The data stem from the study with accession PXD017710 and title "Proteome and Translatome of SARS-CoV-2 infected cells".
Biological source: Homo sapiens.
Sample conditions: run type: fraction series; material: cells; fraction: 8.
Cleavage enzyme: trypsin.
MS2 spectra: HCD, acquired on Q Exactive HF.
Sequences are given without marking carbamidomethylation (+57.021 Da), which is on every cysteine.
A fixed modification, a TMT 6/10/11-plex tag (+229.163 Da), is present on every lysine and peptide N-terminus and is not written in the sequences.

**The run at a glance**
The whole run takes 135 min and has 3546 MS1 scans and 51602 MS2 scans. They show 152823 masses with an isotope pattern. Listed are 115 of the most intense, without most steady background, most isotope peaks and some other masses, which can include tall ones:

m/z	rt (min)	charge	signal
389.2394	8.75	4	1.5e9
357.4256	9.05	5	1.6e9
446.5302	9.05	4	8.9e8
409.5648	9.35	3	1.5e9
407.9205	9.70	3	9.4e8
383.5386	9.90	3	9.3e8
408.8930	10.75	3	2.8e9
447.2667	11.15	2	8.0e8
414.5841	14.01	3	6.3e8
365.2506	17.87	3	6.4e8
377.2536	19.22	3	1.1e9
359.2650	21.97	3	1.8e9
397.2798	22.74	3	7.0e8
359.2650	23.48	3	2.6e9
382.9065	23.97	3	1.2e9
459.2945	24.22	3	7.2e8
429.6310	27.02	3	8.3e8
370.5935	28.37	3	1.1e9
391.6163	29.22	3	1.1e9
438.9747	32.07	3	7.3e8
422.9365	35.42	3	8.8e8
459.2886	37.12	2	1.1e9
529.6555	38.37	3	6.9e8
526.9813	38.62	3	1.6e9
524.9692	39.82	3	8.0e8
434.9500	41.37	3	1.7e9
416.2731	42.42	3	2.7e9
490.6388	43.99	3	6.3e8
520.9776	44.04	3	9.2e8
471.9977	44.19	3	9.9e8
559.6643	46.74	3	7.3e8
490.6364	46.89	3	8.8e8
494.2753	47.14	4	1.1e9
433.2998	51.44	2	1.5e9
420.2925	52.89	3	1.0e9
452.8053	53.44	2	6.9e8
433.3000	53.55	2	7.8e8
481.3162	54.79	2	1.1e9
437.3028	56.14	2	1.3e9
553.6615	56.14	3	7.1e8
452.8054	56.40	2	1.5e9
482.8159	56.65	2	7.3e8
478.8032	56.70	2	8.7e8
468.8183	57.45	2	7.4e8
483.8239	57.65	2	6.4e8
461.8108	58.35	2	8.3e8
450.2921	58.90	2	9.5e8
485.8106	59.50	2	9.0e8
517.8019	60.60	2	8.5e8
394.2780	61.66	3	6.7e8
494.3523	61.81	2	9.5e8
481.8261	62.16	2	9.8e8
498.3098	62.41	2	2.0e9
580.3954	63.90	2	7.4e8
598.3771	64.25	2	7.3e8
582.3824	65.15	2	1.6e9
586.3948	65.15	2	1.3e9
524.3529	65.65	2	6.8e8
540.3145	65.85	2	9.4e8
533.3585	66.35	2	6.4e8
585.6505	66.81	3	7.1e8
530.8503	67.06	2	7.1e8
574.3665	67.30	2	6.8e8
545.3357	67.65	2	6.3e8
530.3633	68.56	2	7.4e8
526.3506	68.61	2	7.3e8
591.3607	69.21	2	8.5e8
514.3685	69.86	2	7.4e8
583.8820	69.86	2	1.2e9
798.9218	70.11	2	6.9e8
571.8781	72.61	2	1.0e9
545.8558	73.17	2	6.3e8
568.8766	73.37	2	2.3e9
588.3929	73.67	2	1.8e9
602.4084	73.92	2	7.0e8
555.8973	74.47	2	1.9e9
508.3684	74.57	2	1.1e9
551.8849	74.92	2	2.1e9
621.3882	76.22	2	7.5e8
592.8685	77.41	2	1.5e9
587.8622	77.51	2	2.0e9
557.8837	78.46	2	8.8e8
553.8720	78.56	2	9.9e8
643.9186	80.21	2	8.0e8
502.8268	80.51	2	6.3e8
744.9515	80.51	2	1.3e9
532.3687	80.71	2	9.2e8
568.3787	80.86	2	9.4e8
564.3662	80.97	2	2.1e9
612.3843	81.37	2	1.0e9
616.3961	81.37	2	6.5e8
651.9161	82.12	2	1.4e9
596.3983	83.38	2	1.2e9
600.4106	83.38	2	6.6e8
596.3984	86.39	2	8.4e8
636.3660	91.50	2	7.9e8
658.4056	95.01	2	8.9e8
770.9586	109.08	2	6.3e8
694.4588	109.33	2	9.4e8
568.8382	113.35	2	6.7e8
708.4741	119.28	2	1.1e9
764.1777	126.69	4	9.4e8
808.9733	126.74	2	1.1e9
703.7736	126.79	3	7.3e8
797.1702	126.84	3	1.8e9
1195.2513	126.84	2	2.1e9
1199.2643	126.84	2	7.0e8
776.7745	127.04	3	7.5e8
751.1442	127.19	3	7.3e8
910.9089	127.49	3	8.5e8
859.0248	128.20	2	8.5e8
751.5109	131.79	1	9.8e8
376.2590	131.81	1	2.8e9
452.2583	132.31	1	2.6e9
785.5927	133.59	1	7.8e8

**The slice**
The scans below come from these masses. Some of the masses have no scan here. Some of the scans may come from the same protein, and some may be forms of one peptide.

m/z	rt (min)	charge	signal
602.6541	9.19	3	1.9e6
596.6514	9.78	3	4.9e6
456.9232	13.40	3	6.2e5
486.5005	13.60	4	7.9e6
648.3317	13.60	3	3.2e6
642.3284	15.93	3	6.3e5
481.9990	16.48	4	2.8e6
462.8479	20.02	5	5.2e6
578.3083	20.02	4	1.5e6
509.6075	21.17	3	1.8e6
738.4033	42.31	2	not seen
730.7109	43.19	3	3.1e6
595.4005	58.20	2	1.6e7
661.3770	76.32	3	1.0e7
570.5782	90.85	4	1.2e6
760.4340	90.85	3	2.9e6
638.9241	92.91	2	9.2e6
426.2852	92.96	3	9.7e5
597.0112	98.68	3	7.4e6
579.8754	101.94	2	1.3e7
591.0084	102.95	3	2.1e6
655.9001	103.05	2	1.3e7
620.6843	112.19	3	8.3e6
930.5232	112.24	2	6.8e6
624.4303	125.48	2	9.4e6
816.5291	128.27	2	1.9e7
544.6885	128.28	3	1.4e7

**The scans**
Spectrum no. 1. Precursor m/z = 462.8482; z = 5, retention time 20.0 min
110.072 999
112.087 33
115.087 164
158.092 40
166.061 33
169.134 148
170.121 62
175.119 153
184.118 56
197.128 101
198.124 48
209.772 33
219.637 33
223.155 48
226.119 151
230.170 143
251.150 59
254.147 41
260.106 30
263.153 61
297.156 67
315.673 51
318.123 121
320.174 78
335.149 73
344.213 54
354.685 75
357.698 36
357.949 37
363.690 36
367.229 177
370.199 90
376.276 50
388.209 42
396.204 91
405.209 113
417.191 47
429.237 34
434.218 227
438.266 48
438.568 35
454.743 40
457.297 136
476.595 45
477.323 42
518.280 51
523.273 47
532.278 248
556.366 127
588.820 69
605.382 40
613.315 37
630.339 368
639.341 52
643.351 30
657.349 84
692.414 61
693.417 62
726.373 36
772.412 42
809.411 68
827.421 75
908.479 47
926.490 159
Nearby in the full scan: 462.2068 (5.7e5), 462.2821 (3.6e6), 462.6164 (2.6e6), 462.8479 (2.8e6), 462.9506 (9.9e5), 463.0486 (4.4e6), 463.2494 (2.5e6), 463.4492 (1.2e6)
Top candidate: HASGGSTVHIHPQAAPVVCR
Confidence in the match: 0.99
Marked peaks:
- 110.072: imm(H)
- 112.087: imm(R-NH3)
- 158.092: y_1-NH3
- 169.134: int PV-CO
- 175.119: y_1
- 184.118: b_1++
- 197.128: int PV
- 198.124: int PQ-CO
- 219.637: b_2++
- 223.155: int HI-CO
- 226.119: int PQ
- 230.170: whole tag
- 251.150: int HI
- 254.147: b_3-H2O++
- 260.106: int VC
- 263.153: b_3++
- 297.156: int PQA
- 315.673: y_5++
- 318.123: y_2-NH3
- 320.174: b_5++
- 335.149: y_2
- 354.685: b_6-H2O++
- 363.690: b_6++
- 367.229: b_1
- 388.209: int HIH
- 405.209: b_7-H2O++
- 417.191: y_3-NH3
- 434.218: y_3
- 438.266: b_2
- 438.568: b_11+++
- 454.743: b_8-H2O++
- 523.273: b_9-H2O++
- 532.278: b_9++
- 588.820: b_10++
- 613.315: y_5-NH3
- 630.339: y_5
- 639.341: b_5
- 657.349: b_11++
- 726.373: b_6
- 772.412: y_7
- 809.411: b_7-H2O
- 827.421: b_7
- 908.479: b_8-H2O
- 926.490: b_8

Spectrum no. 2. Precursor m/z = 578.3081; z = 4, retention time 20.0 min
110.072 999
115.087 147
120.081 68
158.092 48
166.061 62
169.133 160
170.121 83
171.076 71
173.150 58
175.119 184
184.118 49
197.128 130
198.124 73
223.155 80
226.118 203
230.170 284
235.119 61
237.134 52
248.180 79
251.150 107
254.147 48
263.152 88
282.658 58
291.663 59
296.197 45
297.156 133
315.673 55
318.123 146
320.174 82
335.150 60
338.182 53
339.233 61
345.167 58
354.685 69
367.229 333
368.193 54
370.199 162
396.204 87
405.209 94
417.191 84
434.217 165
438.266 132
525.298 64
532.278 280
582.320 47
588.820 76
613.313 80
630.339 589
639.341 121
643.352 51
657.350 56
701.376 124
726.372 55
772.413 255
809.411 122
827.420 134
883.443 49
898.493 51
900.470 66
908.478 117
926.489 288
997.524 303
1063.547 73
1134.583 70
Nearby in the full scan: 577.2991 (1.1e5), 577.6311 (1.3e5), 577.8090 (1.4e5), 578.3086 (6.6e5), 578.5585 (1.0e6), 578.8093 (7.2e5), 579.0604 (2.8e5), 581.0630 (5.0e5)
Same neutral mass as scan 1, in a different charge state and at about the same time. The peaks in common include that scan's b_10++, b_11++, y_1, y_2, y_3, y_5, y_5++ and y_7.
Top candidate: HASGGSTVHIHPQAAPVVCR
Confidence in the match: 0.99
Marked peaks:
- 110.072: imm(H)
- 158.092: y_1-NH3
- 169.133: int PV-CO
- 175.119: y_1
- 184.118: b_1++
- 197.128: int PV
- 198.124: int PQ-CO
- 223.155: int HI-CO
- 226.118: int PQ
- 230.170: whole tag
- 235.119: int HP
- 237.134: int VH
- 251.150: int HI
- 254.147: b_3-H2O++
- 263.152: b_3++
- 282.658: b_4-H2O++
- 291.663: b_4++
- 296.197: int PVV
- 297.156: int PQA
- 315.673: y_5++
- 318.123: y_2-NH3
- 320.174: b_5++
- 335.150: y_2
- 338.182: int TVH
- 339.233: a_1
- 354.685: b_6-H2O++
- 367.229: b_1
- 368.193: int PQAA
- 405.209: b_7-H2O++
- 417.191: y_3-NH3
- 434.217: y_3
- 438.266: b_2
- 525.298: b_3
- 532.278: b_9++
- 582.320: b_4
- 588.820: b_10++
- 613.313: y_5-NH3
- 630.339: y_5
- 639.341: b_5
- 657.350: b_11++
- 701.376: y_6
- 726.372: b_6
- 772.413: y_7
- 809.411: b_7-H2O
- 827.420: b_7
- 883.443: y_8-NH3
- 898.493: a_8
- 900.470: y_8
- 908.478: b_8-H2O
- 926.489: b_8
- 997.524: y_9
- 1063.547: b_9
- 1134.583: y_10

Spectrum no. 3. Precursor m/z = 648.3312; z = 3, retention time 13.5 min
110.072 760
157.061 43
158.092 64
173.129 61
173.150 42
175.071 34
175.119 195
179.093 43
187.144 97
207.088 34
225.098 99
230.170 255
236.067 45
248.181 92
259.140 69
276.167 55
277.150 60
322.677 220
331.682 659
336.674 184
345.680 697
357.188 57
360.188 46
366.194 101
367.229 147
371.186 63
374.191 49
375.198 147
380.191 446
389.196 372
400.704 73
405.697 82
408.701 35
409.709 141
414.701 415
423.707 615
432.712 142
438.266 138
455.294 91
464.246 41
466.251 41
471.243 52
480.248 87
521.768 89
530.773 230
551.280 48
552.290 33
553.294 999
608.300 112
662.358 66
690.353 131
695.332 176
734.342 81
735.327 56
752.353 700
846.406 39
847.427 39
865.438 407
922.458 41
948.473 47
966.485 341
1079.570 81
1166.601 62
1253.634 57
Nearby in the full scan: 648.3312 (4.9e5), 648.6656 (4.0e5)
Top candidate: HADHSSLTLGSGSSTTR
Confidence in the match: 0.99
Marked peaks:
- 110.072: imm(H)
- 157.061: int SS-H2O
- 158.092: y_1-NH3
- 175.071: int SS
- 175.119: y_1
- 207.088: int HS-H2O
- 225.098: int HS
- 230.170: whole tag
- 259.140: y_2-NH3
- 276.167: y_2
- 277.150: b_3++
- 336.674: b_4-H2O++
- 345.680: b_4++
- 360.188: y_3-NH3
- 367.229: b_1
- 380.191: b_5-H2O++
- 389.196: b_5++
- 423.707: b_6-H2O++
- 432.712: b_6++
- 438.266: b_2
- 464.246: y_4
- 480.248: b_7-H2O++
- 530.773: b_8-H2O++
- 551.280: y_5
- 553.294: b_3
- 608.300: y_6
- 662.358: a_4
- 690.353: b_4
- 695.332: y_7
- 734.342: y_8-H2O
- 735.327: y_8-NH3
- 752.353: y_8
- 846.406: b_6-H2O
- 847.427: y_9-H2O
- 865.438: y_9
- 948.473: y_10-H2O
- 966.485: y_10
- 1079.570: y_11
- 1166.601: y_12
- 1253.634: y_13

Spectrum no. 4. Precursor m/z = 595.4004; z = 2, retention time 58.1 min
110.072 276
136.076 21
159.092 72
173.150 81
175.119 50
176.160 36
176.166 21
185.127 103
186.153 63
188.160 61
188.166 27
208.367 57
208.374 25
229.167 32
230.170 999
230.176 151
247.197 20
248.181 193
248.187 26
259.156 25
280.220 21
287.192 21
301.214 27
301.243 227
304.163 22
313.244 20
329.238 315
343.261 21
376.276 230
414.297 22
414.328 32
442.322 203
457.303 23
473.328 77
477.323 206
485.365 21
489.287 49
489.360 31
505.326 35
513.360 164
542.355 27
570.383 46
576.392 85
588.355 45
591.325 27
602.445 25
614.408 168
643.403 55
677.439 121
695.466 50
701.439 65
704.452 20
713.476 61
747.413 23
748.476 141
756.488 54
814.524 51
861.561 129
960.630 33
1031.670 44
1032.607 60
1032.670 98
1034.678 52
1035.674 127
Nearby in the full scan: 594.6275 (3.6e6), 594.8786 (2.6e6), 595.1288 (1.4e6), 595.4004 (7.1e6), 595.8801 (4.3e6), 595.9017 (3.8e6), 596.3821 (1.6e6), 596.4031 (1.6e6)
Top candidate: VLATVTK
Confidence in the match: 0.85
Competing matches: other, 0.15
Marked peaks:
- 230.170: whole tag
- 301.243: a_1
- 329.238: b_1
- 376.276: y_1
- 414.328: a_2
- 442.322: b_2
- 477.323: y_2
- 485.365: a_3
- 513.360: b_3
- 576.392: y_3
- 614.408: b_4
- 677.439: y_4
- 695.466: b_5-H2O
- 713.476: b_5
- 748.476: y_5
- 814.524: b_6
- 861.561: y_6

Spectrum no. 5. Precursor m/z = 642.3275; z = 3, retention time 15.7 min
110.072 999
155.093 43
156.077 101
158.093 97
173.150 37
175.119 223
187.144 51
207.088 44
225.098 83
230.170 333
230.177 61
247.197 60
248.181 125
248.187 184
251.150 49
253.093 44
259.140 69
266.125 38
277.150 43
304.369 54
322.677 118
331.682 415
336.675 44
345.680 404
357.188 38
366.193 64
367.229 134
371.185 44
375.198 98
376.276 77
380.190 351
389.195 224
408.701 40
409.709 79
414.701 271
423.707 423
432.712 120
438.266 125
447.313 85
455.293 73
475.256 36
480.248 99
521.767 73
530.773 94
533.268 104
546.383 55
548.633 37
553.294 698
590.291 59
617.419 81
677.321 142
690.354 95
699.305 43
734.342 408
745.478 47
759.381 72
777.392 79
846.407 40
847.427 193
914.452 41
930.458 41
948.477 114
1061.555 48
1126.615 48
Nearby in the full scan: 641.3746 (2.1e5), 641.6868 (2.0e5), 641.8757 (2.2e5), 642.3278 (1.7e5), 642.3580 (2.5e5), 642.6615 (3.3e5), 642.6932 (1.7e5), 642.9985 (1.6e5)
Top candidate: HADHSSLTLGSGS[Dehydrated]STTR
Confidence in the match: 0.40
Competing matches: HADHSSLTLGSGSS[Dehydrated]TTR, 0.40; HADHSSLTLGSGSST[Dehydrated]TR, 0.10; other, 0.10
Marked peaks, assuming the first:
- 110.072: imm(H)
- 158.093: y_1-NH3
- 175.119: y_1
- 207.088: int HS-H2O
- 225.098: int HS
- 230.170: whole tag
- 253.093: int DH
- 259.140: y_2-NH3
- 277.150: b_3++
- 336.675: b_4-H2O++
- 345.680: b_4++
- 367.229: b_1
- 380.190: b_5-H2O++
- 389.195: b_5++
- 423.707: b_6-H2O++
- 432.712: b_6++
- 438.266: b_2
- 480.248: b_7-H2O++
- 530.773: b_8-H2O++
- 533.268: y_5
- 553.294: b_3
- 590.291: y_6
- 677.321: y_7
- 690.354: b_4
- 734.342: y_8
- 777.392: b_5
- 846.407: b_6-H2O
- 847.427: y_9
- 930.458: y_10-H2O
- 948.477: y_10
- 1061.555: y_11

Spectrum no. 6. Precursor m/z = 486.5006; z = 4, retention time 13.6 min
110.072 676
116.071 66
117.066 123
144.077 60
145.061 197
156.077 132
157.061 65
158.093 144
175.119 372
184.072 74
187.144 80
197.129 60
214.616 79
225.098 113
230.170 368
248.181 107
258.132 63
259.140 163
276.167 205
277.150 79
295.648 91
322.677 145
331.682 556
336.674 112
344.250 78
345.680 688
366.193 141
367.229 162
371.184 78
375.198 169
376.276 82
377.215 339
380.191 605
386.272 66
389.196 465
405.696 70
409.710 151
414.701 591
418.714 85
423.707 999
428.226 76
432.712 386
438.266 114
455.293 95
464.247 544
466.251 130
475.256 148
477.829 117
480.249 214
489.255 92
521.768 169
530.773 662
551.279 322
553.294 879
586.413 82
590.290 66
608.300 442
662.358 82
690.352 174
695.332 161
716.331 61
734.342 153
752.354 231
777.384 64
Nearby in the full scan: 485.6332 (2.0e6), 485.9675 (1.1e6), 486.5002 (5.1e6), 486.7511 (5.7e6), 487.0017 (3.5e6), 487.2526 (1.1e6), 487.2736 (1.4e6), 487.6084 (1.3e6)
Same neutral mass as scan 3, at another charge and at about the same time. Recurring here: that scan's b_6++, y_1, y_2, y_4, y_5, y_6, y_7 and y_8.
Top candidate: HADHSSLTLGSGSSTTR
Confidence in the match: 0.99
Marked peaks:
- 110.072: imm(H)
- 117.066: int GS-CO
- 145.061: int GS
- 158.093: y_1-NH3
- 175.119: y_1
- 225.098: int HS
- 230.170: whole tag
- 259.140: y_2-NH3
- 276.167: y_2
- 277.150: b_3++
- 295.648: y_6-H2O++
- 336.674: b_4-H2O++
- 345.680: b_4++
- 367.229: b_1
- 377.215: y_3
- 380.191: b_5-H2O++
- 389.196: b_5++
- 423.707: b_6-H2O++
- 432.712: b_6++
- 438.266: b_2
- 464.247: y_4
- 480.249: b_7-H2O++
- 489.255: b_7++
- 530.773: b_8-H2O++
- 551.279: y_5
- 553.294: b_3
- 590.290: b_16+++
- 608.300: y_6
- 662.358: a_4
- 690.352: b_4
- 695.332: y_7
- 734.342: y_8-H2O
- 752.354: y_8
- 777.384: b_5

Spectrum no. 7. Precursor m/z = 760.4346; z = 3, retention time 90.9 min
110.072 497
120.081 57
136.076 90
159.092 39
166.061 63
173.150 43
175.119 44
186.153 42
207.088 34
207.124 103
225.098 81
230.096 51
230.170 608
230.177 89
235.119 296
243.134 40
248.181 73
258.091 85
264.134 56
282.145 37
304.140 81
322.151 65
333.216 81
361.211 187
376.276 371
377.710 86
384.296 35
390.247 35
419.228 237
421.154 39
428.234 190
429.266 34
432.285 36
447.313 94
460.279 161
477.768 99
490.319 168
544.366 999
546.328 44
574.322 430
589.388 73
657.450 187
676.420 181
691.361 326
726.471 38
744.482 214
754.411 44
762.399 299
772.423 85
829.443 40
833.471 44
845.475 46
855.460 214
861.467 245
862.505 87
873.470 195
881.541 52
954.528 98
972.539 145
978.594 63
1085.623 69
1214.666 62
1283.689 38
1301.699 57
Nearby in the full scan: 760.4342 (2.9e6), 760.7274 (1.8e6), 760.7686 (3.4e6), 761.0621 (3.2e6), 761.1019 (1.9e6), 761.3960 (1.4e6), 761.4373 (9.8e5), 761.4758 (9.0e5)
Top candidate: MVNPTTVLESPHSLPAK
Confidence in the match: 0.99
Marked peaks:
- 110.072: imm(H)
- 207.088: int HS-H2O
- 207.124: int PH-CO
- 225.098: int HS
- 230.170: whole tag
- 235.119: int PH
- 243.134: int LE
- 304.140: int SPH-H2O
- 322.151: int SPH
- 333.216: a_1
- 361.211: b_1
- 376.276: y_1
- 432.285: a_2
- 447.313: y_2
- 460.279: b_2
- 544.366: y_3
- 546.328: a_3
- 574.322: b_3
- 657.450: y_4
- 726.471: y_5-H2O
- 744.482: y_5
- 754.411: b_5-H2O
- 772.423: b_5
- 845.475: a_6
- 855.460: b_6-H2O
- 873.470: b_6
- 881.541: y_6
- 954.528: b_7-H2O
- 972.539: b_7
- 978.594: y_7
- 1085.623: b_8
- 1214.666: b_9
- 1283.689: b_10-H2O
- 1301.699: b_10
Probable second peptide in the scan: AGAFDAVPCYHWSVGGK [z=3] - b_3 429.266, y_3 490.319, y_4 589.388, y_5 676.420, b_5 691.361, b_6 762.399, b_7 861.467

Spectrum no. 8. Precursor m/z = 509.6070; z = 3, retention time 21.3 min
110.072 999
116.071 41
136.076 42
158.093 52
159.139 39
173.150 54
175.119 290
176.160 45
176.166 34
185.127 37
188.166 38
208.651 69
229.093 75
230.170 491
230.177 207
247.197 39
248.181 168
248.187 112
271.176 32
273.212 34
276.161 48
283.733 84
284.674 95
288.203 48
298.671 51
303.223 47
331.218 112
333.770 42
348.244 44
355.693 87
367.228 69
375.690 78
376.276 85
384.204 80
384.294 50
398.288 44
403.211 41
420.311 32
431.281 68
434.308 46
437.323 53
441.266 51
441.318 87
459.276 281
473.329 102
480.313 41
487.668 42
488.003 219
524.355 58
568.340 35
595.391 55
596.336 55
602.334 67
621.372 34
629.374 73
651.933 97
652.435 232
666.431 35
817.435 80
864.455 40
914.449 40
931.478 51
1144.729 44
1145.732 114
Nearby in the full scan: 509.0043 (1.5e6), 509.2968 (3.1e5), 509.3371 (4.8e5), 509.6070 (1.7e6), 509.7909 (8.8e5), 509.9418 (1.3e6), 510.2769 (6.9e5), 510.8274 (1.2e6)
Top candidate: TQHNGMNNIIR
Confidence in the match: 0.99
Marked peaks:
- 110.072: imm(H)
- 158.093: y_1-NH3
- 175.119: y_1
- 229.093: int NN
- 230.170: whole tag
- 271.176: y_2-NH3
- 288.203: y_2
- 298.671: b_3++
- 303.223: a_1
- 331.218: b_1
- 355.693: b_4++
- 375.690: b_5-NH3++
- 384.204: b_5++
- 431.281: a_2
- 441.266: b_2-H2O
- 459.276: b_2
- 568.340: a_3
- 596.336: b_3
- 629.374: y_5
- 817.435: y_7
- 914.449: y_8-NH3
- 931.478: y_8

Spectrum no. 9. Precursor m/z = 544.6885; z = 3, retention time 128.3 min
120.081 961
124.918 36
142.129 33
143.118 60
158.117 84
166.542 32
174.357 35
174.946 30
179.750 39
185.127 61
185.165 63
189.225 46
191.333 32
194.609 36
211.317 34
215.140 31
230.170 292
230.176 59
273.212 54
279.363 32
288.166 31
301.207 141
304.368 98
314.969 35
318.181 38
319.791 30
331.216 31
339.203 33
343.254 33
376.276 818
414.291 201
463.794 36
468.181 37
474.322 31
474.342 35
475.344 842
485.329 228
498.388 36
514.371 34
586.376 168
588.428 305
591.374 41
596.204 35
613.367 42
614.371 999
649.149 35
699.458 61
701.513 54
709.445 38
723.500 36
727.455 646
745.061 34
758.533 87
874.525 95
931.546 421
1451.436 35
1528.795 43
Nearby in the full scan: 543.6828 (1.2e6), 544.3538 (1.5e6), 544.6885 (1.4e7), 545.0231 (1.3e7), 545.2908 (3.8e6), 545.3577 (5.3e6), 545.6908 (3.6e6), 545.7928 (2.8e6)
Top candidate: ALAELFGLLVK
Confidence in the match: 0.99
Marked peaks:
- 120.081: imm(F)
- 185.127: int LA
- 230.170: whole tag
- 273.212: a_1
- 301.207: b_1
- 318.181: int LFG
- 376.276: y_1
- 414.291: b_2
- 475.344: y_2
- 485.329: b_3
- 586.376: a_4
- 588.428: y_3
- 614.371: b_4
- 699.458: a_5
- 701.513: y_4
- 709.445: b_5-H2O
- 727.455: b_5
- 758.533: y_5
- 874.525: b_6
- 931.546: b_7

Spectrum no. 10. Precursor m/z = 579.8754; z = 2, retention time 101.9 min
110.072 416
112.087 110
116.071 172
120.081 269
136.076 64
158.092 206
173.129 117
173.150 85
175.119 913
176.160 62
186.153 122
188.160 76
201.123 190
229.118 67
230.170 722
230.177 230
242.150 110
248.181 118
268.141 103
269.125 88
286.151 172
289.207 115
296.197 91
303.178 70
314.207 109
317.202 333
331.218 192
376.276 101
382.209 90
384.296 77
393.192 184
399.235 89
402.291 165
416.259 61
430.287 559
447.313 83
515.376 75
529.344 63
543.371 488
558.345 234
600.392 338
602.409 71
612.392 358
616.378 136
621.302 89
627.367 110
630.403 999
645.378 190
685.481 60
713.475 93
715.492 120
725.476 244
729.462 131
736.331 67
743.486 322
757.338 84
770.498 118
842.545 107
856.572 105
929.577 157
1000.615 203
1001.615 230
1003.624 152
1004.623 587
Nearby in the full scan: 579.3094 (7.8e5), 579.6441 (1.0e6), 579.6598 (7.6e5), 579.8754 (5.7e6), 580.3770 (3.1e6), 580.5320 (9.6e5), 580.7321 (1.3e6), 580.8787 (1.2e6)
Top candidate: SLLSILQR
Confidence in the match: 0.99
Marked peaks:
- 112.087: imm(R-NH3)
- 158.092: y_1-NH3
- 173.129: int LS-CO
- 175.119: y_1
- 201.123: int LS
- 230.170: whole tag
- 242.150: int LQ
- 286.151: y_2-NH3
- 289.207: a_1
- 296.197: int LLS-H2O
- 303.178: y_2
- 314.207: int LLS
- 317.202: b_1
- 399.235: y_3-NH3
- 402.291: a_2
- 416.259: y_3
- 430.287: b_2
- 515.376: a_3
- 529.344: y_4
- 543.371: b_3
- 602.409: a_4
- 612.392: b_4-H2O
- 616.378: y_5
- 630.403: b_4
- 715.492: a_5
- 725.476: b_5-H2O
- 729.462: y_6
- 743.486: b_5
- 842.545: y_7
- 856.572: b_6

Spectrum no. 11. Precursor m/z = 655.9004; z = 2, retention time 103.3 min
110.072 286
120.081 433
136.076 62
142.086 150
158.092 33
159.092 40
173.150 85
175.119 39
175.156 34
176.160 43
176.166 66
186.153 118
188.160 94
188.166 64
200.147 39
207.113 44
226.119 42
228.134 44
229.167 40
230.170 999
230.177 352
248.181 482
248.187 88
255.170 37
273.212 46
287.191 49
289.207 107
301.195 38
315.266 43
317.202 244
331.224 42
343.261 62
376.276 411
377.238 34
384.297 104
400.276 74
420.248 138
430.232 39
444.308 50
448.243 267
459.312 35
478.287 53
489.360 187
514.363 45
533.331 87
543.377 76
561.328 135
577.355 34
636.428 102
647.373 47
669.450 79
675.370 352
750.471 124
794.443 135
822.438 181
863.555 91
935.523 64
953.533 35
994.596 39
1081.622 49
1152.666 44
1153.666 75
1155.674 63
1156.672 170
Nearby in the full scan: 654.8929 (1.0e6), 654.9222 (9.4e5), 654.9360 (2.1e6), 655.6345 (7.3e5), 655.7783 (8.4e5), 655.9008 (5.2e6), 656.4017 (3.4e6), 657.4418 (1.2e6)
Top candidate: SMLNFLK
Confidence in the match: 0.99
Marked peaks:
- 120.081: imm(F)
- 230.170: whole tag
- 289.207: a_1
- 317.202: b_1
- 376.276: y_1
- 420.248: a_2
- 430.232: b_2-H2O
- 448.243: b_2
- 489.360: y_2
- 533.331: a_3
- 561.328: b_3
- 636.428: y_3
- 647.373: a_4
- 675.370: b_4
- 750.471: y_4
- 794.443: a_5
- 822.438: b_5
- 863.555: y_5
- 935.523: b_6
- 994.596: y_6

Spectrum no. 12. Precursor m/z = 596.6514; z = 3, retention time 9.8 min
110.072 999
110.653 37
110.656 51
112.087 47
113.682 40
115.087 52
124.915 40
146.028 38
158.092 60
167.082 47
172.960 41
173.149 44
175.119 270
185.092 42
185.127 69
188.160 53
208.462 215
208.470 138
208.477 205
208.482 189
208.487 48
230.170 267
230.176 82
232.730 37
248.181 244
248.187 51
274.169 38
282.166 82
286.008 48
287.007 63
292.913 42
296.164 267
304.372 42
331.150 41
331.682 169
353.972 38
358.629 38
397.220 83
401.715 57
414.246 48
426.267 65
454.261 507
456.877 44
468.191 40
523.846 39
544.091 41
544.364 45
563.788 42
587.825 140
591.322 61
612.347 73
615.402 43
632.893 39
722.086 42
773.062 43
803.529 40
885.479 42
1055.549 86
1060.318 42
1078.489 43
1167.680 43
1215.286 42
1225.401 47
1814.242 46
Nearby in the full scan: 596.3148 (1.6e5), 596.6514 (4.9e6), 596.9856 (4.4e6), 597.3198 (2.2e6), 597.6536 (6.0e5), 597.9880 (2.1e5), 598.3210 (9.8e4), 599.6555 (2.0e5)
Top candidate: SHHAAS[Dehydrated]TTTAPTPAAR
Confidence in the match: 0.85
Competing matches: SHHAAST[Dehydrated]TTAPTPAAR, 0.05
Marked peaks, assuming the first:
- 110.072: imm(H)
- 112.087: imm(R-NH3)
- 158.092: y_1-NH3
- 175.119: y_1
- 230.170: whole tag
- 296.164: b_3++
- 331.682: b_4++
- 397.220: y_4-NH3
- 401.715: b_6++
- 414.246: y_4
- 426.267: a_2
- 454.261: b_2
- 591.322: b_3
- 612.347: y_6
- 885.479: y_9
- 1055.549: y_11

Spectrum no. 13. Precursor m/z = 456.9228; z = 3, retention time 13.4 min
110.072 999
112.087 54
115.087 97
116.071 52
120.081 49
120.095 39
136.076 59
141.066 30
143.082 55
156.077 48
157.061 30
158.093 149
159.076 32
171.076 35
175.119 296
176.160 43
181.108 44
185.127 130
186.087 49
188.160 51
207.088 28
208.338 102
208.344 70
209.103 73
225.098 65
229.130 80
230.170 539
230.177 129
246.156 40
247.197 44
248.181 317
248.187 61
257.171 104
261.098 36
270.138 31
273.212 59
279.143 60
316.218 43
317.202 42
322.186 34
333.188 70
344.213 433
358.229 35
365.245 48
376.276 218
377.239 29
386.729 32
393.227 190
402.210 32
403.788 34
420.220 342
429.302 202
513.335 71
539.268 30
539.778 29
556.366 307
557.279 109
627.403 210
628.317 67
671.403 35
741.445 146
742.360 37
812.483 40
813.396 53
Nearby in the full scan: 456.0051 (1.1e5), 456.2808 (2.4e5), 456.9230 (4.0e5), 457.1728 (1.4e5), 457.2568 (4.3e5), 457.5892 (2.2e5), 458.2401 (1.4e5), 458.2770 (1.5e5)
Top candidate: NLVANAHSSAR
Confidence in the match: 0.99
Marked peaks:
- 110.072: imm(H)
- 112.087: imm(R-NH3)
- 141.066: int SA-H2O
- 158.093: y_1-NH3
- 159.076: int SA
- 175.119: y_1
- 181.108: int AH-CO
- 186.087: int AN
- 207.088: int HS-H2O
- 209.103: int AH
- 225.098: int HS
- 229.130: y_2-NH3
- 230.170: whole tag
- 246.156: y_2
- 270.138: y_5-H2O++
- 279.143: y_5++
- 316.218: a_1
- 333.188: y_3
- 344.213: b_1
- 402.210: y_4-H2O
- 420.220: y_4
- 429.302: a_2
- 539.268: y_5-H2O
- 556.366: b_3
- 557.279: y_5
- 627.403: b_4
- 628.317: y_6
- 741.445: b_5
- 742.360: y_7
- 812.483: b_6
- 813.396: y_8

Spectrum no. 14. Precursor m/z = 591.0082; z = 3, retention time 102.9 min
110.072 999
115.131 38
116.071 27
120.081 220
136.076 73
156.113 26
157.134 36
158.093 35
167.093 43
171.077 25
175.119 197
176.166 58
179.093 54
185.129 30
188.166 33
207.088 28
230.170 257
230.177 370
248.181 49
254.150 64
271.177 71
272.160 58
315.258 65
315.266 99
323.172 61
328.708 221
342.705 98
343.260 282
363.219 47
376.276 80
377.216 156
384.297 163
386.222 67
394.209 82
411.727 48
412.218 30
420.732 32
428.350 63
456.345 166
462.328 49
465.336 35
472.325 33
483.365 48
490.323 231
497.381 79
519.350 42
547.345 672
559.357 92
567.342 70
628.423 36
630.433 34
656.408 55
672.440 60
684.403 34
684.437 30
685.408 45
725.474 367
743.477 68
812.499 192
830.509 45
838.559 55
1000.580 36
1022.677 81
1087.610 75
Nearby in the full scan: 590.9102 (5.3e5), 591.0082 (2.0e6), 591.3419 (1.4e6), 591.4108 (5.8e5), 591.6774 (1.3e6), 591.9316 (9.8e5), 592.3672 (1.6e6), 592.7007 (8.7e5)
Top candidate: LFGHSS[Dehydrated]TSALSAILR
Confidence in the match: 0.45
Competing matches: LFGHS[Dehydrated]STSALSAILR, 0.35; LFGHSSTS[Dehydrated]ALSAILR, 0.10; other, 0.10
Marked peaks, assuming the first:
- 110.072: imm(H)
- 120.081: imm(F)
- 157.134: int AL-CO
- 158.093: y_1-NH3
- 171.077: int S[Dehydrated]T
- 175.119: y_1
- 185.129: int AL
- 230.170: whole tag
- 254.150: int SAL-H2O
- 271.177: y_2-NH3
- 272.160: int SAL
- 315.258: a_1
- 342.705: b_4++
- 377.216: b_5-H2O++
- 386.222: b_5++
- 411.727: b_6-H2O++
- 420.732: b_6++
- 462.328: a_2
- 472.325: y_4
- 490.323: b_2
- 519.350: a_3
- 547.345: b_3
- 559.357: y_5
- 656.408: a_4
- 672.440: y_6
- 684.403: b_4
- 725.474: y_7-H2O
- 743.477: y_7
- 812.499: y_8-H2O
- 830.509: y_8
- 1000.580: y_10
- 1087.610: y_11

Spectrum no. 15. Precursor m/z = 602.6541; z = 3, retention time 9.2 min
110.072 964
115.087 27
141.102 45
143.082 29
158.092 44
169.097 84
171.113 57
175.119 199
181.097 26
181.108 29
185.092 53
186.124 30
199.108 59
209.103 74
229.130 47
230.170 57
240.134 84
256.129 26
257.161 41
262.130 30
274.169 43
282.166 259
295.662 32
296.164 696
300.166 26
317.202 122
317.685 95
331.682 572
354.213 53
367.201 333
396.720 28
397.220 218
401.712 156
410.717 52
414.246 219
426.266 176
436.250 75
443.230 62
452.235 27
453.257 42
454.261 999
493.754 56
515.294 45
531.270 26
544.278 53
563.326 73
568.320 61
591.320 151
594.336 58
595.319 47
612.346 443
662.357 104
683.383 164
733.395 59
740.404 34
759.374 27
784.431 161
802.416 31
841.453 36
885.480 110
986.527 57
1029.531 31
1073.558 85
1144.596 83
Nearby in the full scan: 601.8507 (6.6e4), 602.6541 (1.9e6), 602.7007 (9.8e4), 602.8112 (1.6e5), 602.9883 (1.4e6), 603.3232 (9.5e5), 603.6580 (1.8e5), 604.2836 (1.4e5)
Compared with scan 12, this peptide measures about 18.01 Da heavier. Recurring here: scan 12's b_2, b_3, b_3++, b_4++, y_1, y_4, y_6 and y_9. Moved by the same mass, divided by the ion's charge: that scan's b_6++ to 410.717, y_11 to 1073.558.
Top candidate: SHHAASTTTAPTPAAR
Confidence in the match: 0.99
Marked peaks:
- 110.072: imm(H)
- 115.087: int AA-CO
- 141.102: int AP-CO
- 143.082: int AA
- 158.092: y_1-NH3
- 169.097: int AP
- 171.113: int PT-CO
- 175.119: y_1
- 181.097: int PT-H2O
- 181.108: int HA-CO
- 199.108: int PT
- 209.103: int HA
- 229.130: y_2-NH3
- 230.170: whole tag
- 240.134: int PAA
- 296.164: b_3++
- 300.166: y_3-NH3
- 317.202: b_1
- 331.682: b_4++
- 367.201: b_5++
- 397.220: y_4-NH3
- 401.712: b_6-H2O++
- 410.717: b_6++
- 414.246: y_4
- 426.266: a_2
- 436.250: b_2-H2O
- 452.235: b_7-H2O++
- 454.261: b_2
- 515.294: y_5
- 563.326: a_3
- 591.320: b_3
- 594.336: y_6-H2O
- 595.319: y_6-NH3
- 612.346: y_6
- 662.357: b_4
- 683.383: y_7
- 733.395: b_5
- 784.431: y_8
- 802.416: b_6-H2O
- 885.480: y_9
- 986.527: y_10
- 1073.558: y_11
- 1144.596: y_12

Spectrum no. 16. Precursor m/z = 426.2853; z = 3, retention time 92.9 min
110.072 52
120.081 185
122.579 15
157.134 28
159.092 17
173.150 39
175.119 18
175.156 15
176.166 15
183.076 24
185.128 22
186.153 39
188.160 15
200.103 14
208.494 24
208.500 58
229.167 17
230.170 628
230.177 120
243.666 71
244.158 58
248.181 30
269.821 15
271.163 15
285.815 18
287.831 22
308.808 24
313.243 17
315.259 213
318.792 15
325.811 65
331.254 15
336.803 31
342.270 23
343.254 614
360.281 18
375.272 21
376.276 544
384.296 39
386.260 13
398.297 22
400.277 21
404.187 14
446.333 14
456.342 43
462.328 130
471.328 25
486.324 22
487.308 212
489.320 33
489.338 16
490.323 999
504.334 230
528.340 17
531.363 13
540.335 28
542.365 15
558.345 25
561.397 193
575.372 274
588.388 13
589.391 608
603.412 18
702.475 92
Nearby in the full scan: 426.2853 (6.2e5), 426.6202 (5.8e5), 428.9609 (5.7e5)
Top candidate: LFVIAQK
Confidence in the match: 0.98
Marked peaks:
- 120.081: imm(F)
- 157.134: int IA-CO
- 185.128: int IA
- 200.103: int AQ
- 230.170: whole tag
- 244.158: y_2-NH3++
- 315.259: a_1
- 343.254: b_1
- 376.276: y_1
- 462.328: a_2
- 486.324: y_2-H2O
- 487.308: y_2-NH3
- 490.323: b_2
- 504.334: y_2
- 558.345: y_3-NH3
- 561.397: a_3
- 575.372: y_3
- 589.391: b_3
- 702.475: b_4

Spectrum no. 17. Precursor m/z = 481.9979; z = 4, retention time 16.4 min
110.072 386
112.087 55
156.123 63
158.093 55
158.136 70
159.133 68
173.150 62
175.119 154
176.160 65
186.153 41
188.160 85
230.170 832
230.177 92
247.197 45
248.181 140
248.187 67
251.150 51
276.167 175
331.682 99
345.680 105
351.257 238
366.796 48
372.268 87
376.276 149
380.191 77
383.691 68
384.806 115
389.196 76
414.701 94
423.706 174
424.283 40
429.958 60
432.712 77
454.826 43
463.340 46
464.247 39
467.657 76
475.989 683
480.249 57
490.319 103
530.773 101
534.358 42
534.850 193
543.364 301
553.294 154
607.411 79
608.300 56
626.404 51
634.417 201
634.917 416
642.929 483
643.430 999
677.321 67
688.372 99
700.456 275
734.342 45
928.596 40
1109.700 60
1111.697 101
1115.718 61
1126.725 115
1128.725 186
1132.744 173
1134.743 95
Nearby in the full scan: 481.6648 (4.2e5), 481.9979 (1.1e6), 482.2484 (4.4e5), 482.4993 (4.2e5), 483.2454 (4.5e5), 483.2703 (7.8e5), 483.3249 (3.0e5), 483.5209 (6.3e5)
Top candidate: no reliable match

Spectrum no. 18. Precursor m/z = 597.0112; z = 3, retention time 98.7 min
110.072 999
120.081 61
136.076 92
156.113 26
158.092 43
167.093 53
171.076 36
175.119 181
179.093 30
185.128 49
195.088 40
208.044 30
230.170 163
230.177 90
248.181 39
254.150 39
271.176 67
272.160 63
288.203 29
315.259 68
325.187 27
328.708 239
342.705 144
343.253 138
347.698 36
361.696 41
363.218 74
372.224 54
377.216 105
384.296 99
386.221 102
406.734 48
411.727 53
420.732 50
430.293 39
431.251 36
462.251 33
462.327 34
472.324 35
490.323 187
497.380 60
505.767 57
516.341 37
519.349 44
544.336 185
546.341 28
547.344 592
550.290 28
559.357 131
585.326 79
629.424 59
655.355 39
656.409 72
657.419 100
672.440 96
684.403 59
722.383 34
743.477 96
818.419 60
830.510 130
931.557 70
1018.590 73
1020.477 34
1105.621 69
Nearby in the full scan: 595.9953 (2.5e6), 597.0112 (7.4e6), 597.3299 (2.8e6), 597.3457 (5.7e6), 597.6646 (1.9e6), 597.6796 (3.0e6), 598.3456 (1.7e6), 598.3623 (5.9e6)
Top candidate: LFGHSSTSALSAILR
Confidence in the match: 0.99
Marked peaks:
- 110.072: imm(H)
- 120.081: imm(F)
- 158.092: y_1-NH3
- 167.093: int GH-CO
- 175.119: y_1
- 185.128: int AL
- 195.088: int GH
- 230.170: whole tag
- 254.150: int SAL-H2O
- 271.176: y_2-NH3
- 272.160: int SAL
- 288.203: y_2
- 315.259: a_1
- 342.705: b_4++
- 343.253: b_1
- 377.216: b_5-H2O++
- 386.221: b_5++
- 420.732: b_6-H2O++
- 462.327: a_2
- 472.324: y_4
- 490.323: b_2
- 519.349: a_3
- 547.344: b_3
- 550.290: b_9-H2O++
- 559.357: y_5
- 656.409: a_4
- 672.440: y_6
- 684.403: b_4
- 743.477: y_7
- 830.510: y_8
- 931.557: y_9
- 1018.590: y_10
- 1105.621: y_11

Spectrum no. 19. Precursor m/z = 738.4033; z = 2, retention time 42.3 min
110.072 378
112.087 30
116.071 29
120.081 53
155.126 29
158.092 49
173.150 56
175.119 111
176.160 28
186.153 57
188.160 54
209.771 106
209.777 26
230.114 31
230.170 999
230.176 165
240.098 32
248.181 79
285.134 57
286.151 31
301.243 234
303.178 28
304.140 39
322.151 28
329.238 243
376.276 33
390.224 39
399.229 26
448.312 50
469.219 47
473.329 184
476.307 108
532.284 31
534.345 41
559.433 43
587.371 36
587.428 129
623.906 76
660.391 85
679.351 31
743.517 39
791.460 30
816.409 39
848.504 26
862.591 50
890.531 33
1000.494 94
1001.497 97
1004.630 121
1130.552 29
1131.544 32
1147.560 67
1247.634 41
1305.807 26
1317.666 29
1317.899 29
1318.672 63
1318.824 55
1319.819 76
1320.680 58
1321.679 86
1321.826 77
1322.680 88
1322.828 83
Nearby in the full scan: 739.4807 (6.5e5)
Top candidate: VFPSHFTQQR
Confidence in the match: 0.99
Marked peaks:
- 110.072: imm(H)
- 112.087: imm(R-NH3)
- 120.081: imm(F)
- 158.092: y_1-NH3
- 175.119: y_1
- 230.170: whole tag
- 286.151: y_2-NH3
- 301.243: a_1
- 303.178: y_2
- 304.140: int PSH-H2O
- 322.151: int PSH
- 329.238: b_1
- 390.224: b_5-H2O++
- 399.229: b_5++
- 448.312: a_2
- 469.219: int FPSH
- 476.307: b_2
- 532.284: y_4
- 660.391: b_4
- 679.351: y_5
- 816.409: y_6
- 1000.494: y_8
- 1001.497: y_8 M+1
- 1147.560: y_9

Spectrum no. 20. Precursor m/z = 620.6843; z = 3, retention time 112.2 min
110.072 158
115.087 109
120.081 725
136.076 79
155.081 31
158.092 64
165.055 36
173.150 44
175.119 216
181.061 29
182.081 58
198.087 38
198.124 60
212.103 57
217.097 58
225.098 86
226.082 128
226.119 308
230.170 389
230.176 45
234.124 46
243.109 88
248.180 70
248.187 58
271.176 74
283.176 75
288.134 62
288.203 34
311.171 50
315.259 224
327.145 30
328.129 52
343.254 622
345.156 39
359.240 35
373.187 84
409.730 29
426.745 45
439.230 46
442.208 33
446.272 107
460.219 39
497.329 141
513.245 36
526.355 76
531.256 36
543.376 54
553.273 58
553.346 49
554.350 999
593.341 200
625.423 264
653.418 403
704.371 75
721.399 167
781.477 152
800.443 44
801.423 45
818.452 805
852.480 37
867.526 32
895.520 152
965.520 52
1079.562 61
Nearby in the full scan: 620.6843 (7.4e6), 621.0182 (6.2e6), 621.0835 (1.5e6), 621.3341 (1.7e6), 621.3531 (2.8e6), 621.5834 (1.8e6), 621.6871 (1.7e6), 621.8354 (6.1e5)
Top candidate: LPGGVQNFPQFSALR
Confidence in the match: 0.99
Marked peaks:
- 120.081: imm(F)
- 155.081: int PG
- 158.092: y_1-NH3
- 175.119: y_1
- 198.124: int PQ-CO
- 212.103: int PGG
- 226.119: int PQ
- 230.170: whole tag
- 243.109: int QN
- 271.176: y_2-NH3
- 288.203: y_2
- 311.171: int PGGV
- 315.259: a_1
- 343.254: b_1
- 359.240: y_3
- 373.187: int FPQ
- 409.730: y_7++
- 439.230: int PGGVQ
- 446.272: y_4
- 460.219: int PQFS
- 497.329: b_3
- 526.355: a_4
- 531.256: int PQFSA
- 553.273: int PGGVQN
- 554.350: b_4
- 593.341: y_5
- 625.423: a_5
- 653.418: b_5
- 704.371: y_6-NH3
- 721.399: y_6
- 781.477: b_6
- 800.443: y_7-H2O
- 801.423: y_7-NH3
- 818.452: y_7
- 867.526: a_7
- 895.520: b_7
- 965.520: y_8
- 1079.562: y_9

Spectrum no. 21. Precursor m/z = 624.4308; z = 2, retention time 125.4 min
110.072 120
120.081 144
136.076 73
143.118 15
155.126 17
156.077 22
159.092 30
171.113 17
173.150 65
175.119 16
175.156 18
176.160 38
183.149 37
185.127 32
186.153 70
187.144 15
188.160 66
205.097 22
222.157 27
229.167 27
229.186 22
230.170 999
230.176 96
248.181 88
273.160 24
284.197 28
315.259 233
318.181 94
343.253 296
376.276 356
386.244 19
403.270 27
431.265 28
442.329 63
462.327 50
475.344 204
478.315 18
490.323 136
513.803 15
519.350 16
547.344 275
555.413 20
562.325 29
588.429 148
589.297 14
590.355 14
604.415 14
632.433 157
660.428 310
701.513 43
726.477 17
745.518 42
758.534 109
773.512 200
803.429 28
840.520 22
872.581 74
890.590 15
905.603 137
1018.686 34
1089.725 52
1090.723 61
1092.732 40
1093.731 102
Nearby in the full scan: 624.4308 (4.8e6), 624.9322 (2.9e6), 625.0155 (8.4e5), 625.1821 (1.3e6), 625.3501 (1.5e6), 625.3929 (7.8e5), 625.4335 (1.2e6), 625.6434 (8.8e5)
Relative to scan 9, this peptide measures about 384.20 Da lighter. Recurring here: that scan's y_1, y_2, y_3, y_4 and y_5. Shifted by that mass: that scan's b_5 to 343.253 (b_1 here), b_6 to 490.323 (b_2 here), b_7 to 547.344 (b_3 here).
Top candidate: LFGLLVK
Confidence in the match: 0.99
Marked peaks:
- 120.081: imm(F)
- 143.118: int GL-CO
- 171.113: int GL
- 205.097: int FG
- 230.170: whole tag
- 284.197: int GLL
- 315.259: a_1
- 318.181: int FGL
- 343.253: b_1
- 376.276: y_1
- 431.265: int FGLL
- 462.327: a_2
- 475.344: y_2
- 490.323: b_2
- 519.350: a_3
- 547.344: b_3
- 588.429: y_3
- 632.433: a_4
- 660.428: b_4
- 701.513: y_4
- 745.518: a_5
- 758.534: y_5
- 773.512: b_5
- 872.581: b_6
- 905.603: y_6

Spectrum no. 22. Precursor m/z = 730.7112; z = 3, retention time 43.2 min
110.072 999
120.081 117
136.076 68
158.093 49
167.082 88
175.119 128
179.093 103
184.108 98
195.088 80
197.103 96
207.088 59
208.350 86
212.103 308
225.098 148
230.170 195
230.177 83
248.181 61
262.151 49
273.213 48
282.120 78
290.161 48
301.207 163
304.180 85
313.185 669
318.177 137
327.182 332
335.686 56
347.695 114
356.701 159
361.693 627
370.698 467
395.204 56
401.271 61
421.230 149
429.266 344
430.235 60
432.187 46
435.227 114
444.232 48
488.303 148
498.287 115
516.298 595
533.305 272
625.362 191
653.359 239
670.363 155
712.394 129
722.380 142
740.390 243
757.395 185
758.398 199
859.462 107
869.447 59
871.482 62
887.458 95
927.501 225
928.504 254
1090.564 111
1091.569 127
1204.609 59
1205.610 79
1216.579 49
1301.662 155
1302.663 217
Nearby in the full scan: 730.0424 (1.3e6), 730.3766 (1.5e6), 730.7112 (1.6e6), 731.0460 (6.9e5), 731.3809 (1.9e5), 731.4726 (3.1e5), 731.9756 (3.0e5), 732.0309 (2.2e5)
Top candidate: AQSHSFPNYGLSHGLTSR with an M+2 precursor
Confidence in the match: 0.99
Marked peaks:
- 110.072: imm(H)
- 120.081: imm(F)
- 136.076: imm(Y)
- 158.093: y_1-NH3
- 175.119: y_1
- 184.108: int PN-CO
- 195.088: int HG
- 197.103: int SH-CO
- 207.088: int SH-H2O
- 212.103: int PN
- 225.098: int SH
- 230.170: whole tag
- 262.151: y_2
- 273.213: a_1
- 282.120: int SHG
- 301.207: b_1
- 318.177: b_4-H2O++
- 327.182: b_4++
- 335.686: y_6++
- 361.693: b_5-H2O++
- 370.698: b_5++
- 395.204: int GLSH
- 401.271: a_2
- 429.266: b_2
- 432.187: int PNYG
- 435.227: b_6-H2O++
- 444.232: b_6++
- 488.303: a_3
- 498.287: b_3-H2O
- 516.298: b_3
- 533.305: y_5
- 625.362: a_4
- 653.359: b_4
- 670.363: y_6
- 712.394: a_5
- 722.380: b_5-H2O
- 740.390: b_5
- 757.395: y_7
- 758.398: y_7 M+1
- 859.462: a_6
- 869.447: b_6-H2O
- 887.458: b_6
- 927.501: y_9
- 928.504: y_9 M+1
- 1090.564: y_10
- 1091.569: y_10 M+1
- 1204.609: y_11
- 1205.610: y_11 M+1
- 1301.662: y_12
- 1302.663: y_12 M+1

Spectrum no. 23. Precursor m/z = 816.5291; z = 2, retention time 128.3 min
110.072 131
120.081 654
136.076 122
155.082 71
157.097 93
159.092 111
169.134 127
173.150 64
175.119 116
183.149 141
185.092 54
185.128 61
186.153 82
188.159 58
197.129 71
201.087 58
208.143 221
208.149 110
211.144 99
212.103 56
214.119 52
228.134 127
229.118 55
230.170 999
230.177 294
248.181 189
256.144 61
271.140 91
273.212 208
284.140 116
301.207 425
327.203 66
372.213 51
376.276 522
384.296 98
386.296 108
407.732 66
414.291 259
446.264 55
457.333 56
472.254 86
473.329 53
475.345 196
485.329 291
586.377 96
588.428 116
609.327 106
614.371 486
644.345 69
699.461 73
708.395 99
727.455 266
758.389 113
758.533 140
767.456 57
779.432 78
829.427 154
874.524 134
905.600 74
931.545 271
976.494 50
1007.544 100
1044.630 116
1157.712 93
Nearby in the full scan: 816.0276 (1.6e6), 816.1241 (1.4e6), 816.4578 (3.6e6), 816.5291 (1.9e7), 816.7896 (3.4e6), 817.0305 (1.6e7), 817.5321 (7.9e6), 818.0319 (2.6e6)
Same neutral mass as scan 9, in a different charge state and at about the same time. Shared peaks include scan 9's b_4, b_5, b_6, b_7, y_1, y_2, y_3 and y_5.
Top candidate: ALAELFGLLVK
Confidence in the match: 0.99
Marked peaks:
- 120.081: imm(F)
- 185.128: int LA
- 201.087: int AE
- 230.170: whole tag
- 273.212: a_1
- 301.207: b_1
- 376.276: y_1
- 386.296: a_2
- 414.291: b_2
- 457.333: a_3
- 475.345: y_2
- 485.329: b_3
- 586.377: a_4
- 588.428: y_3
- 614.371: b_4
- 699.461: a_5
- 727.455: b_5
- 758.533: y_5
- 874.524: b_6
- 905.600: y_6
- 931.545: b_7
- 1044.630: b_8
- 1157.712: b_9

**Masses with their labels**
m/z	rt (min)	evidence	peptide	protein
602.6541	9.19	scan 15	SHHAASTTTAPTPAAR	HUWE1
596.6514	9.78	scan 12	SHHAAS[Dehydrated]TTTAPTPAAR (site uncertain)	HUWE1
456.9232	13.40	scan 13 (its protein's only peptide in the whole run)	NLVANAHSSAR	PLIN4 (rests on one peptide)
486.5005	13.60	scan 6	HADHSSLTLGSGSSTTR	HUWE1
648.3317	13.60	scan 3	HADHSSLTLGSGSSTTR	HUWE1
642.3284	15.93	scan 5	HADHSSLTLGSGS[Dehydrated]STTR (site uncertain)	HUWE1
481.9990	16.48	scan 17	unknown	-
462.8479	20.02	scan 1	HASGGSTVHIHPQAAPVVCR	HUWE1
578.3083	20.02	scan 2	HASGGSTVHIHPQAAPVVCR	HUWE1
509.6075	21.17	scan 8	TQHNGMNNIIR	HUWE1
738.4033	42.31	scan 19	VFPSHFTQQR	HUWE1
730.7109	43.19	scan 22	AQSHSFPNYGLSHGLTSR with an M+2 precursor	HDHD3
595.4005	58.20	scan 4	VLATVTK	-
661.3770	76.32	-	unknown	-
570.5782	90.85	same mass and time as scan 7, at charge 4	MVNPTTVLESPHSLPAK	HUWE1
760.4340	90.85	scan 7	MVNPTTVLESPHSLPAK	HUWE1
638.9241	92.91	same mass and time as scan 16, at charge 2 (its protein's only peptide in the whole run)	LFVIAQK	UTP11 (rests on one peptide)
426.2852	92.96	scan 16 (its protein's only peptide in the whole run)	LFVIAQK	UTP11 (rests on one peptide)
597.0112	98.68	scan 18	LFGHSSTSALSAILR	HUWE1
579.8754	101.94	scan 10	SLLSILQR	HUWE1
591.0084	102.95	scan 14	LFGHSS[Dehydrated]TSALSAILR (site uncertain)	HUWE1
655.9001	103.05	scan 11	SMLNFLK	HUWE1
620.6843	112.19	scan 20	LPGGVQNFPQFSALR	HUWE1
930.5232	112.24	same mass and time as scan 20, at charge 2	LPGGVQNFPQFSALR	HUWE1
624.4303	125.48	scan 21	LFGLLVK	HUWE1 (or a close relative)
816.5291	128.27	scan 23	ALAELFGLLVK	HUWE1
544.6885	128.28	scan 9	ALAELFGLLVK	HUWE1

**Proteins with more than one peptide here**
- Scans 1, 2, 3, 5, 6, 7, 8, 9, 10, 11, 12, 14, 15, 18, 19, 20, 21 and 23: 12 peptides of E3 ubiquitin-protein ligase HUWE1 (HUWE1, Q7Z6Z7). These scans cover residues 510-516, 1062-1072, 1084-1099, 1209-1240, 2204-2214, 2522-2538, 3112-3126, 3225-3232, 3315-3334 and 3346-3355 of its 4374 residues. 1 of the peptides could also come from a close relative.